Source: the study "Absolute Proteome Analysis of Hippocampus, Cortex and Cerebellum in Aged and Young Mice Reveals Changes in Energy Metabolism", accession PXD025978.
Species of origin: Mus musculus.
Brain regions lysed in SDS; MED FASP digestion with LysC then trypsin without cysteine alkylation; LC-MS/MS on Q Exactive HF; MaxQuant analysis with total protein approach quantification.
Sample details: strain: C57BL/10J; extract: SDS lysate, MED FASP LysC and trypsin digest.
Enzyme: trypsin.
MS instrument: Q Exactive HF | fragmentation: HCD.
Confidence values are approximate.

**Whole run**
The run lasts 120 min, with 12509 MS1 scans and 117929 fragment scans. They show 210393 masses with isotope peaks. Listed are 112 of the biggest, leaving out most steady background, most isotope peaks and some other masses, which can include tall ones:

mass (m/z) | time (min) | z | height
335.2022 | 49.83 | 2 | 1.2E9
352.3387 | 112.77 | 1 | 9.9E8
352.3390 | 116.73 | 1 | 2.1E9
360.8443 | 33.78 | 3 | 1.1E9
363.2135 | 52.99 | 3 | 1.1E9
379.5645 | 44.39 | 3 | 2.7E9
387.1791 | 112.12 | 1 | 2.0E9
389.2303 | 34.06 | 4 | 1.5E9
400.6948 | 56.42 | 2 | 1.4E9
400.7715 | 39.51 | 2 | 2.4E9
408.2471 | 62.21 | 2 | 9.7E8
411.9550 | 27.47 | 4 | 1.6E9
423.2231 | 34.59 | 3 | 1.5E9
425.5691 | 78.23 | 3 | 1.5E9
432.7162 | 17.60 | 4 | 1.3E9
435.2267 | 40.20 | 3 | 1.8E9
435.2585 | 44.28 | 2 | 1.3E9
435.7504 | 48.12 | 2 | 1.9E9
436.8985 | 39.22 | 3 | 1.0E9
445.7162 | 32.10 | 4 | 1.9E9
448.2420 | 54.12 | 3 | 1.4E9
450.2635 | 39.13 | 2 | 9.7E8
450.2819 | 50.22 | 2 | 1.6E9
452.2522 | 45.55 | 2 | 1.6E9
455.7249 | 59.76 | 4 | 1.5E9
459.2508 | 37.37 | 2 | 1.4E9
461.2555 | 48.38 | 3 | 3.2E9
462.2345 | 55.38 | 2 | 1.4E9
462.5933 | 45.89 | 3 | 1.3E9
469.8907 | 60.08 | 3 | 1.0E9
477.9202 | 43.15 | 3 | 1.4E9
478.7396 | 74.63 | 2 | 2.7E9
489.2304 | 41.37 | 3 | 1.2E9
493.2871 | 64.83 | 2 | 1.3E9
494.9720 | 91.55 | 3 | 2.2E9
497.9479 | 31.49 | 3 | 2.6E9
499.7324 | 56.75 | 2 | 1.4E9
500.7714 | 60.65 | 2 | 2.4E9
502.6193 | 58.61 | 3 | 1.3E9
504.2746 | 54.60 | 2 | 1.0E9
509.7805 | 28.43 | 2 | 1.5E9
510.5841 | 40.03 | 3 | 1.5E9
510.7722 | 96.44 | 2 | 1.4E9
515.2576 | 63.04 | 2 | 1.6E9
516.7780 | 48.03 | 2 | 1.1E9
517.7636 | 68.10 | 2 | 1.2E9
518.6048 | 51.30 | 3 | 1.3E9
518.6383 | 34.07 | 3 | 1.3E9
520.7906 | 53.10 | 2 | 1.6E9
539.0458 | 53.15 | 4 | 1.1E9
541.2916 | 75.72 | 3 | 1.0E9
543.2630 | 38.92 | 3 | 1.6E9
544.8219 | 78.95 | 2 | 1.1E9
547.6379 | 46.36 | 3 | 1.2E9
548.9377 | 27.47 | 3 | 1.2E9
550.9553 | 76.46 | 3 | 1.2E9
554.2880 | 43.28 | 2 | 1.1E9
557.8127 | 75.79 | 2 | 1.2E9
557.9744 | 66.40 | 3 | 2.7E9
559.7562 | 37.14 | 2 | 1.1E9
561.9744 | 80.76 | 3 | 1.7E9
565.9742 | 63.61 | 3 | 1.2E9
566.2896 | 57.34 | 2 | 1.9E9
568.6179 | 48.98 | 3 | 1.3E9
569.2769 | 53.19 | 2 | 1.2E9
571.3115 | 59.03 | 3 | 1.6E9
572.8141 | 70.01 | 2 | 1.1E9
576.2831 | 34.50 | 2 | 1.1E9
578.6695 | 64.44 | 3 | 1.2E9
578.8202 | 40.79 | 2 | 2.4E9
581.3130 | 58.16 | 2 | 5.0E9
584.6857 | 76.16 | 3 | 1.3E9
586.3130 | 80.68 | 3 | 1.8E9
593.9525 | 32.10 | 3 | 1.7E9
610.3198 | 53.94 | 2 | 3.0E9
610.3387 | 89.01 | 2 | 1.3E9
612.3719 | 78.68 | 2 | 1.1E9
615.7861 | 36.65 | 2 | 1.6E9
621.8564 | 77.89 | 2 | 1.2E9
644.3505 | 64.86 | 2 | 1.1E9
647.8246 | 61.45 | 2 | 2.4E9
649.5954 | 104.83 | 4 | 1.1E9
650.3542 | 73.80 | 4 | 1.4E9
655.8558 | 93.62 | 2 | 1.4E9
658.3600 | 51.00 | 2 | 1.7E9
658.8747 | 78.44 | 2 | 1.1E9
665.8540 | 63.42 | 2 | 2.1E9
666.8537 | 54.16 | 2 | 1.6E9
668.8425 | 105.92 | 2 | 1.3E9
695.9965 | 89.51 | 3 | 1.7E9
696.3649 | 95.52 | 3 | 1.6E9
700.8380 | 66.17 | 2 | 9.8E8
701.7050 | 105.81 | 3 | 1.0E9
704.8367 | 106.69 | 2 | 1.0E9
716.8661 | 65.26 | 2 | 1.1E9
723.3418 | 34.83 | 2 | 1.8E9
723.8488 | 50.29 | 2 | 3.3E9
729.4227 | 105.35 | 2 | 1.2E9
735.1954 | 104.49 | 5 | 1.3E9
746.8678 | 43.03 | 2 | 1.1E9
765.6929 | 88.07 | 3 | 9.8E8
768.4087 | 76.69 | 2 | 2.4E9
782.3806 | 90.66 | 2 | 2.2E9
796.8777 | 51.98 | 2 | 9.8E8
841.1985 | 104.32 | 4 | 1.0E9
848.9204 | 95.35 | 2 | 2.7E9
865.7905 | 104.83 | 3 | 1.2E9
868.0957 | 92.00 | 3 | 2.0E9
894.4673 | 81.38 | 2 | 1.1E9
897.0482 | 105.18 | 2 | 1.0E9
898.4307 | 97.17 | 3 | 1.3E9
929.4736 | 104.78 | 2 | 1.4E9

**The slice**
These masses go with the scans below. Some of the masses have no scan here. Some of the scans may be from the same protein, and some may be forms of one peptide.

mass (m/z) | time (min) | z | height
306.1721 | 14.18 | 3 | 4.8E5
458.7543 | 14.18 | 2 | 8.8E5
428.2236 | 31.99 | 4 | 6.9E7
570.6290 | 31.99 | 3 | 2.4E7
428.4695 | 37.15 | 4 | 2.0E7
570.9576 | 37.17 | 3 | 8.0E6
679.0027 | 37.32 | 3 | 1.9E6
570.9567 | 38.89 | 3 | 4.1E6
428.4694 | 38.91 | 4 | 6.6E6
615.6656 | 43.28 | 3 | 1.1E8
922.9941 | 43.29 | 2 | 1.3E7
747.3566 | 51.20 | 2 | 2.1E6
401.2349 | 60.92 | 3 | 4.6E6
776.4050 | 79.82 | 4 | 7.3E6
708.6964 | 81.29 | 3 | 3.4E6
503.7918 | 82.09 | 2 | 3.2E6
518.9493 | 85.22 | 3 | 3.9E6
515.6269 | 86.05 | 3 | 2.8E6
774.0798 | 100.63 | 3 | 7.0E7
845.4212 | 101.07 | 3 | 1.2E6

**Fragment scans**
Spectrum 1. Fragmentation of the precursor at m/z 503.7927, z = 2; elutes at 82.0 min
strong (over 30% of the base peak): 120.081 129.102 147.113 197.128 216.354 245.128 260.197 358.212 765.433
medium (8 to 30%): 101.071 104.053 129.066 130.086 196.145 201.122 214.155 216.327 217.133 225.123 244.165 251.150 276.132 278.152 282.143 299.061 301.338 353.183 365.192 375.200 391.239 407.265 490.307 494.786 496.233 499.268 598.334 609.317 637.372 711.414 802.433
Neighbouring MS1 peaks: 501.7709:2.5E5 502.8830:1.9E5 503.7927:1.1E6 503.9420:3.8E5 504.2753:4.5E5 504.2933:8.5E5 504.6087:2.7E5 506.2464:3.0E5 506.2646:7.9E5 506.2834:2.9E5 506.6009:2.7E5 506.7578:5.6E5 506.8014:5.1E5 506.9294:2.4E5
Annotation:
a1: 101.071
Imm-M: 104.053
Imm-F: 120.081
y1-18: 129.102
y1-17: 130.086
y1: 147.113
a2: 214.155
b2-17: 225.123
GAF internal: 276.132
y2: 278.152
b3-17: 282.143
b4-17: 353.183
GAFV internal: 375.200
y3: 391.239
y4: 490.307
precursor-18^2: 494.786
b5-18: 499.268
b6-18: 598.334
y5: 637.372
b7-18: 711.414
y7: 765.433
Ranked matches:
1. QIGAFVLMK (very high, 99%)

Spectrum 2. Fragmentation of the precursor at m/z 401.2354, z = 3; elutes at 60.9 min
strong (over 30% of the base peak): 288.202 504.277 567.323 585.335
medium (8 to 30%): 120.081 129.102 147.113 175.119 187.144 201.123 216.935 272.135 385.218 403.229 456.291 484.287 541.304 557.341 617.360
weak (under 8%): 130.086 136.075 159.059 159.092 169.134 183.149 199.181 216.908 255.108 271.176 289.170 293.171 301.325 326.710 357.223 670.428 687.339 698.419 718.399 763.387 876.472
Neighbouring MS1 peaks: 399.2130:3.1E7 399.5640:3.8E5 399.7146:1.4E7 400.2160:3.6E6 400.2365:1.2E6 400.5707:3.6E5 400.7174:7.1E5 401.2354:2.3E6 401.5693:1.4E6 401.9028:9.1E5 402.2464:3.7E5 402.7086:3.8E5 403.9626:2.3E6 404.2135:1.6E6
Annotation:
y1: 175.119
VT internal: 201.123
b2-17: 255.108
y2-17: 271.176
b2: 272.135
y2: 288.202
b5^2: 293.171
a3: 357.223
b3: 385.218
y3: 403.229
a4: 456.291
b4: 484.287
y4: 504.277
a5: 557.341
b5-18: 567.323
b5: 585.335
y5: 617.360
a6: 670.428
b6: 698.419
Ranked matches:
1. DRIVTITDLR (very high, 99%)

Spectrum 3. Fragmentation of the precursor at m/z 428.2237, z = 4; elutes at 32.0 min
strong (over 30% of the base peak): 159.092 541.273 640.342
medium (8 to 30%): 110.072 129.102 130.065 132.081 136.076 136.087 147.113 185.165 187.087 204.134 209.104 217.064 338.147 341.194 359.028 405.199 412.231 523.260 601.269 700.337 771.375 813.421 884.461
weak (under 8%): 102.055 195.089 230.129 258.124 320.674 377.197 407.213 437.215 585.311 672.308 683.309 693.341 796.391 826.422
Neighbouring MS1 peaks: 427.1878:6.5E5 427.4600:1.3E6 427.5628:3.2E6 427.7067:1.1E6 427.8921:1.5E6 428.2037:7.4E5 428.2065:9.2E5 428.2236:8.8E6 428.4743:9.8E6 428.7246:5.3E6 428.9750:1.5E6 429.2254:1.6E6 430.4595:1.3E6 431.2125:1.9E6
Annotation:
Imm-E: 102.055
Imm-H: 110.072
y1-18: 129.102
y1: 147.113
Imm-W: 159.092
a2: 185.165
HG internal: 195.089
y2: 204.134
AH internal: 209.104
AW-28 internal: 230.129
AW internal: 258.124
y6^2: 320.674
EAH internal: 338.147
y3: 341.194
y7-17^2: 405.199
b8^2: 407.213
y4: 412.231
VEAH internal: 437.215
y5-18: 523.260
y5: 541.273
b11^2: 585.311
y6: 640.342
b8-17: 796.391
b8: 813.421
y7: 826.422
b9: 884.461
Ranked matches:
1. IVRASNGDAWVEAHGK (very high, 99%)

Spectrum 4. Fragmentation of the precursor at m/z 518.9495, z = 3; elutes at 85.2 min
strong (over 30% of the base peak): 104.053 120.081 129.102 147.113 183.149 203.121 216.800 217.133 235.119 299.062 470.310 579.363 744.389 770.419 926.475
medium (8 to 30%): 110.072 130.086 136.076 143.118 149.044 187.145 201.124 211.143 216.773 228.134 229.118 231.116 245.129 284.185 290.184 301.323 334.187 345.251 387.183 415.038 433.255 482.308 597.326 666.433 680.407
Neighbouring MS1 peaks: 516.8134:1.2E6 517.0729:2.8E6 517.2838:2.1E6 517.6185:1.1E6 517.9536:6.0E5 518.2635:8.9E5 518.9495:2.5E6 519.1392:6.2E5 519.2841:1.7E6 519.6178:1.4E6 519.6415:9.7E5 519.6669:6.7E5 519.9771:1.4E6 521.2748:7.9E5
Annotation:
Imm-M: 104.053
Imm-H: 110.072
Imm-F: 120.081
y1-18: 129.102
y1-17: 130.086
y1: 147.113
PL-28 internal: 183.149
LD-28 internal: 201.124
PL internal: 211.143
a2: 217.133
LD internal: 229.118
PH internal: 235.119
b2: 245.129
y5^2: 290.184
PHV internal: 334.187
y3: 345.251
PHVV internal: 433.255
y4: 482.308
y5: 579.363
PLTGLD internal: 597.326
y6: 680.407
b7: 744.389
y8: 926.475
Ranked matches:
1. FPLTGLDMTPHVVK (very high, 99%)

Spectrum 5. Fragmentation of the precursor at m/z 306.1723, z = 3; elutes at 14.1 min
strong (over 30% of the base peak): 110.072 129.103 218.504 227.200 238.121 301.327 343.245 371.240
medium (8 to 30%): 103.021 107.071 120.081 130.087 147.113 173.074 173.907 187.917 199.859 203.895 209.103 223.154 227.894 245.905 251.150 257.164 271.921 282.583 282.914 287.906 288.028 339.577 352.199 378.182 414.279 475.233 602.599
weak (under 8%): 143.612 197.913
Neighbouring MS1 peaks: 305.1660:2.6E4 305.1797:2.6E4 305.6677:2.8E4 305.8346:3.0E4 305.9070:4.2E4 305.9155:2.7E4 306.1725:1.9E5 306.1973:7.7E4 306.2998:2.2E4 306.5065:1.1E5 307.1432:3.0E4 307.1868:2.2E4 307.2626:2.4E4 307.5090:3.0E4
Annotation:
y1-18: 129.103
y1-17: 130.087
y1: 147.113
y4^2: 238.121
a3: 343.245
b3: 371.240
y3: 378.182
y4: 475.233
Ranked matches:
1. RTIAPCQK (high, 95%)

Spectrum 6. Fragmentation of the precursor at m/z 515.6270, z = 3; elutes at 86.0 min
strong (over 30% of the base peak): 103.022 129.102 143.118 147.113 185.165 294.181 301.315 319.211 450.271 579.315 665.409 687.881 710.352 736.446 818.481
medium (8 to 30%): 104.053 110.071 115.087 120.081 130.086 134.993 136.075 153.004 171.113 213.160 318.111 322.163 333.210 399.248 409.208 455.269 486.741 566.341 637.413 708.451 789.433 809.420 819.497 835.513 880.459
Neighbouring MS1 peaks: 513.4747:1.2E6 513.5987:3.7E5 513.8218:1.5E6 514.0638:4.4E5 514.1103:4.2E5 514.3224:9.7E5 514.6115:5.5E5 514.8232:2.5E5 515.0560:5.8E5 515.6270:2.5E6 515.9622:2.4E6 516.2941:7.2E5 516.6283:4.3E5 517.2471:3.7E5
Annotation:
Imm-M: 104.053
Imm-F: 120.081
y1-18: 129.102
y1-17: 130.086
a2: 143.118
y1: 147.113
b2: 171.113
y2: 294.181
MEG internal: 318.111
b7^2: 333.210
y4: 450.271
b5: 455.269
y5: 579.315
a7: 637.413
b7: 665.409
y13^2: 687.881
a8: 708.451
y6: 710.352
b8: 736.446
y7: 809.420
b9-17: 818.481
b9: 835.513
y8: 880.459
Ranked matches:
1. AVGRAPLAVMEGVFK (very high, 99%)

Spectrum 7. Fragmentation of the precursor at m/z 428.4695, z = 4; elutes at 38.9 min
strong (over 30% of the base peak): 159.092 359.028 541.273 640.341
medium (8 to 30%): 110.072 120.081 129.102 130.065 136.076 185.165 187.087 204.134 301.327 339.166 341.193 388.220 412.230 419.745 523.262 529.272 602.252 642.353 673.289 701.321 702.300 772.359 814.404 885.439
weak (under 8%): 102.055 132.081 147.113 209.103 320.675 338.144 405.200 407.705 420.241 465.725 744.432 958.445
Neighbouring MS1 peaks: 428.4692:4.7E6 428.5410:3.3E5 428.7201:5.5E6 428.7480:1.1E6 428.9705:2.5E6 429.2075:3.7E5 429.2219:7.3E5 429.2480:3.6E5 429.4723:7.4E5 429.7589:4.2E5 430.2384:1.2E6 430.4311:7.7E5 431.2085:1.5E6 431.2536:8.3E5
Against scan 3, this peptide measures about 0.98 Da heavier. The peaks in common include scan 3's y1, y2, y3, y4, y5, y6 and y6^2. Moved by the same mass, divided by the ion's charge: scan 3's b8 to 814.404, b8^2 to 407.705, b9 to 885.439.
Annotation:
Imm-E: 102.055
Imm-H: 110.072
y1-18: 129.102
y1: 147.113
Imm-W: 159.092
a2: 185.165
y2: 204.134
AH internal: 209.103
y6^2: 320.675
EAH internal: 338.144
y3: 341.193
y7-17^2: 405.200
b8^2: 407.705
y4: 412.230
y5-18: 523.262
y5: 541.273
y6: 640.341
b6: 642.353
b8: 814.404
b9: 885.439
Ranked matches:
1. IVRASN[+0.9840]GDAWVEAHGK (high, 95%)

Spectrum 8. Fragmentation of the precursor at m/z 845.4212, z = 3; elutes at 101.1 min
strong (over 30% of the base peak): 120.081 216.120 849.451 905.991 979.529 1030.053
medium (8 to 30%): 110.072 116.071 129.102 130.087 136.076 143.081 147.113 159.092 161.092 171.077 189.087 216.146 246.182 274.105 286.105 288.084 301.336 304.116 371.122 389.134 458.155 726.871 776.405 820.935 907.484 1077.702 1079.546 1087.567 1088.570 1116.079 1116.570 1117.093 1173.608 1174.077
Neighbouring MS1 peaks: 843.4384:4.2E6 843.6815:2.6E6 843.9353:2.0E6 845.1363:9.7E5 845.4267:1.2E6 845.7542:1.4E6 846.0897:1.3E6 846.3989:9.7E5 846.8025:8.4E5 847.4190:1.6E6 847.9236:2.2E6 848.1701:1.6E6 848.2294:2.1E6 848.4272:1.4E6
Annotation:
Imm-H: 110.072
Imm-F: 120.081
y1-18: 129.102
y1-17: 130.087
y1: 147.113
a2: 161.092
b2-18: 171.077
b2: 189.087
y2: 246.182
TN[+0.9840]G internal: 274.105
b3-18: 286.105
N[+0.9840]GD internal: 288.084
b3: 304.116
b5-18: 458.155
y14^2: 820.935
y15^2: 849.451
y16^2: 905.991
y17^2: 979.529
y18^2: 1030.053
y9: 1077.702
y19^2: 1087.567
y20^2: 1116.079
y21^2: 1173.608
Ranked matches:
1. STN[+0.9840]GDTFLGGEDFDQALLRHIVK (very high, 99%)

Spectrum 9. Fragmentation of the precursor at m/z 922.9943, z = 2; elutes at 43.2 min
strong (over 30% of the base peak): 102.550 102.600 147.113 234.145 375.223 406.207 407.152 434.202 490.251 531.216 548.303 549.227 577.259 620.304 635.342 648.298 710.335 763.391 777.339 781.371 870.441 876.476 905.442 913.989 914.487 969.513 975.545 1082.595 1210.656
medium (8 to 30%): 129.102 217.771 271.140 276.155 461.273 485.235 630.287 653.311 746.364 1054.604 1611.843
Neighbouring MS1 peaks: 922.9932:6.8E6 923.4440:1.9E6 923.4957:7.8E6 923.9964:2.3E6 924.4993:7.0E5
Annotation:
y1-18: 129.102
y1: 147.113
y2: 234.145
y5: 461.273
y6: 548.303
y8-17: 746.364
y8: 763.391
b8: 870.441
y9: 876.476
precursor-18^2: 913.989
precursor-17^2: 914.487
b9: 969.513
y10: 975.545
a10: 1054.604
b10: 1082.595
b11: 1210.656
b16: 1611.843
Ranked matches:
1. GTGREQQIVIQSSGGLSK (high, 90%)

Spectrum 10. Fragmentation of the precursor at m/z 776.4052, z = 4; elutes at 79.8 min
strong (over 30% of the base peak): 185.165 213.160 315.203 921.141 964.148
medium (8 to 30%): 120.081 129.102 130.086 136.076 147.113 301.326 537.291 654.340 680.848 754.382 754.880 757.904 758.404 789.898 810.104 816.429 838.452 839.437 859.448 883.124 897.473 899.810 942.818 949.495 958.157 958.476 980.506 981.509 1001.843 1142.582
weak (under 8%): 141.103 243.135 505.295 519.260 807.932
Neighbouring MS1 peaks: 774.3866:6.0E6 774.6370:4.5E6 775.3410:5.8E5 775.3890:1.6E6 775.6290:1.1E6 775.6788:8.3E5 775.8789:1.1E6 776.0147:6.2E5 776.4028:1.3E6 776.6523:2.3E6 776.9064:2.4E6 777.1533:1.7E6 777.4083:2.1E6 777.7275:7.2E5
Annotation:
Imm-F: 120.081
y1-18: 129.102
y1-17: 130.086
y1: 147.113
a2: 185.165
b2: 213.160
LE internal: 243.135
y3: 315.203
y10-64^2: 505.295
y5: 519.260
y10^2: 537.291
y19^3: 654.340
y13^2: 680.848
y14^2: 754.382
y14^2 M+1: 754.880
y15-64^2: 757.904
y15-64^2 M+1: 758.404
y15^2: 789.898
y24^3: 816.429
y16^2: 839.437
y25^3: 859.448
y26^3: 883.124
y27^3: 921.141
b19-17^2: 949.495
y28^3: 964.148
y29^3: 1001.843
b11: 1142.582
Ranked matches:
1. VLENAEGARTTPSVVAFTADGERLVGM[+15.9949]PAK (very high, 99%)

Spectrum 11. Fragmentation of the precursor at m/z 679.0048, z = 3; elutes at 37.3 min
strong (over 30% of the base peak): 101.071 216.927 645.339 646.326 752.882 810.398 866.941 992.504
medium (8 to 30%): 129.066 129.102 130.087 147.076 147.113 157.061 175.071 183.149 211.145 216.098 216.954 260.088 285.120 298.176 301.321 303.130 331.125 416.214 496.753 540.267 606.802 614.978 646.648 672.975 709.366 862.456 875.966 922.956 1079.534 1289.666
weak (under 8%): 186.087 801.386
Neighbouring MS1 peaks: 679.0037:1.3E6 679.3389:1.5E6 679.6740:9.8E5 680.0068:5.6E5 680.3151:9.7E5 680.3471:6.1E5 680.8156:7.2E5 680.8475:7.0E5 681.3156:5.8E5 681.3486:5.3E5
Annotation:
Imm-Q: 101.071
GA internal: 129.066
y1-18: 129.102
y1-17: 130.087
a2: 147.076
y1: 147.113
b2-18: 157.061
b2: 175.071
PL-28 internal: 183.149
PL internal: 211.145
SQ internal: 216.098
DSG internal: 260.088
b3-18: 285.120
PLS internal: 298.176
b3: 303.130
DSGA internal: 331.125
b4: 416.214
y9^2: 496.753
y10^2: 540.267
y12^2: 645.339
y14^2: 709.366
y15^2: 752.882
y16-18^2: 801.386
y16^2: 810.398
y17^2: 866.941
y9: 992.504
y10: 1079.534
y12: 1289.666
Ranked matches:
1. SSQLDSGAPLSPSSRSTTEK (high, 90%)

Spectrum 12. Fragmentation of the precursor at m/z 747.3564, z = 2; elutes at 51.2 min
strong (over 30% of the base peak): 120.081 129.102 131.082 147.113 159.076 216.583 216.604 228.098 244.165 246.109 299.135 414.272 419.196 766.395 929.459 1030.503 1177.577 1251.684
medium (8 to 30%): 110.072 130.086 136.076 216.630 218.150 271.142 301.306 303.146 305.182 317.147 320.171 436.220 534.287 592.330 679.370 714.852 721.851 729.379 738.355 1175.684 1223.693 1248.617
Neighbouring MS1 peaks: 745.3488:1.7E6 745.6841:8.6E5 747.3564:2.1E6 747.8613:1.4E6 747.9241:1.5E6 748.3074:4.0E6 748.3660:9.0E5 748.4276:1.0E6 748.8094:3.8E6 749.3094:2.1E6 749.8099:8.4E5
Annotation:
Imm-F: 120.081
y1-18: 129.102
y1-17: 130.086
a2: 131.082
Imm-Y: 136.076
y1: 147.113
b2: 159.076
y2: 218.150
b3-18: 228.098
b3: 246.109
b4-18: 299.135
y3: 305.182
b4: 317.147
y6: 592.330
y7: 679.370
precursor-18^2: 738.355
y8: 766.395
y9: 929.459
y10: 1030.503
y11: 1177.577
y12: 1248.617
Ranked matches:
1. SASAFTYSSSSISAK (very high, 99%)

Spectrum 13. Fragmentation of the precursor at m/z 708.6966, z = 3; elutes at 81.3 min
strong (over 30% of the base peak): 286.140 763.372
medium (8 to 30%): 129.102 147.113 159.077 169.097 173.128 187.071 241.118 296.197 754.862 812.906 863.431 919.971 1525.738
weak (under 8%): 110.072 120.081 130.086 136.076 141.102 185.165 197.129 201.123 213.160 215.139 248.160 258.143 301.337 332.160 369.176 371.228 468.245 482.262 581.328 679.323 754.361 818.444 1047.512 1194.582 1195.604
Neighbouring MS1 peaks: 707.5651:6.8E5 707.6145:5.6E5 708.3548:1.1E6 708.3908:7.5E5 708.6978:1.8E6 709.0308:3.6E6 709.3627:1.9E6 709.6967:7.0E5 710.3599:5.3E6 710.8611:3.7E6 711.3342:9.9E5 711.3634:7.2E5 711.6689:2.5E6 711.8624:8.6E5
Annotation:
Imm-F: 120.081
y1-18: 129.102
y1-17: 130.086
Imm-Y: 136.076
PA-28 internal: 141.102
y1: 147.113
a2: 159.077
PA internal: 169.097
TV-28 internal: 173.128
VI-28 internal: 185.165
b2: 187.071
VP internal: 197.129
TV internal: 201.123
VI internal: 213.160
IT internal: 215.139
y2: 248.160
a3: 258.143
b3: 286.140
PAY internal: 332.160
b5-18: 482.262
b6-18: 581.328
y11^2: 679.323
y13-18^2: 754.361
y13-17^2: 754.862
y13^2: 763.372
y14^2: 812.906
y7: 818.444
y15^2: 863.431
y16^2: 919.971
y9: 1047.512
y10: 1194.582
y13: 1525.738
Ranked matches:
1. N[+0.9840]AVITVPAYFNDSQRQATK (very high, 98%)

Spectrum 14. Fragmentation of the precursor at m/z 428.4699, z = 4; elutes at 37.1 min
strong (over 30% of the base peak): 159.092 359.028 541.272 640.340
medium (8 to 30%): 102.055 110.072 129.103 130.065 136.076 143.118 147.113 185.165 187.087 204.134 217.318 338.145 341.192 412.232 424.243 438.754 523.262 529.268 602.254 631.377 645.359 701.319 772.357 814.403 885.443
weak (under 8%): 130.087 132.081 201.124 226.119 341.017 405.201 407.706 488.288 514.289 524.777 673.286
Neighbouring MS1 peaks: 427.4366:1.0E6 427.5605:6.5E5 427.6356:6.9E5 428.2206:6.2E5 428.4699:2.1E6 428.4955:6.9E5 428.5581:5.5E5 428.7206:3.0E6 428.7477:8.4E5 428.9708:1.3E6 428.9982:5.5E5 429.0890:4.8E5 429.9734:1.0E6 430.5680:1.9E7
Same precursor as scan 7, but 2 min earlier. Recurring here: that scan's b8^2, b9, y1, y2, y3, y4, y5 and y6.
Annotation:
Imm-E: 102.055
Imm-H: 110.072
y1-18: 129.103
y1-17: 130.087
y1: 147.113
Imm-W: 159.092
a2: 185.165
y2: 204.134
EAH internal: 338.145
y3: 341.192
y7-17^2: 405.201
b8^2: 407.706
y4: 412.232
y5-18: 523.262
y5: 541.272
y6: 640.340
b8: 814.403
b9: 885.443
Ranked matches:
1. IVRASN[+0.9840]GDAWVEAHGK (high, 90%)

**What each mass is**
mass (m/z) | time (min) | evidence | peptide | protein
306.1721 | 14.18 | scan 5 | RTIAPCQK | Hspa9
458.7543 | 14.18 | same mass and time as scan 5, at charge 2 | RTIAPCQK | Hspa9
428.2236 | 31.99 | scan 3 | IVRASNGDAWVEAHGK | Hspa9
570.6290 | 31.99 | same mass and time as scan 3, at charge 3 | IVRASNGDAWVEAHGK | Hspa9
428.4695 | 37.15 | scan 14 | IVRASN[+0.9840]GDAWVEAHGK | Hspa9
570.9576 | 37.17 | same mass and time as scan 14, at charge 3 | IVRASN[+0.9840]GDAWVEAHGK | Hspa9
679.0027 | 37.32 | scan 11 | SSQLDSGAPLSPSSRSTTEK | Usp31
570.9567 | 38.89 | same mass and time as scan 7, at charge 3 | IVRASN[+0.9840]GDAWVEAHGK | Hspa9
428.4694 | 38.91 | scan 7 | IVRASN[+0.9840]GDAWVEAHGK | Hspa9
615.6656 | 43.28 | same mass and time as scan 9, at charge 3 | GTGREQQIVIQSSGGLSK | Hspa9
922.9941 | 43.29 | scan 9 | GTGREQQIVIQSSGGLSK | Hspa9
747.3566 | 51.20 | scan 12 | SASAFTYSSSSISAK | Usp31
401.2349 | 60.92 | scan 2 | DRIVTITDLR | Stambp
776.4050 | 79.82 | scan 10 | VLENAEGARTTPSVVAFTADGERLVGM[+15.9949]PAK | Hspa9
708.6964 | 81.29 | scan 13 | N[+0.9840]AVITVPAYFNDSQRQATK | Hspa9 (or a close relative)
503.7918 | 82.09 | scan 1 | QIGAFVLMK | Hspa9
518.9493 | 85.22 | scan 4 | FPLTGLDMTPHVVK | Usp31
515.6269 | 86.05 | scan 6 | AVGRAPLAVMEGVFK | Usp31
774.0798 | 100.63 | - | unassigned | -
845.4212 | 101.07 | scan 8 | STN[+0.9840]GDTFLGGEDFDQALLRHIVK | Hspa9

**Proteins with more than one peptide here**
- Scans 1, 3, 5, 7, 8, 9, 10, 13 and 14: 7 peptides of Stress-70 protein, mitochondrial (Hspa9, P38647). These scans cover residues 77-106, 144-159, 165-173, 188-206, 266-288, 361-368 and 538-555 of its 679 residues. 1 of the peptides could also come from a close relative.
- Scans 4, 6, 11 and 12: 4 peptides of ubiquitinyl hydrolase 1 (Usp31, E9Q6Y8). These scans cover residues 657-670, 929-943, 1109-1123 and 1305-1324 of its 1344 residues.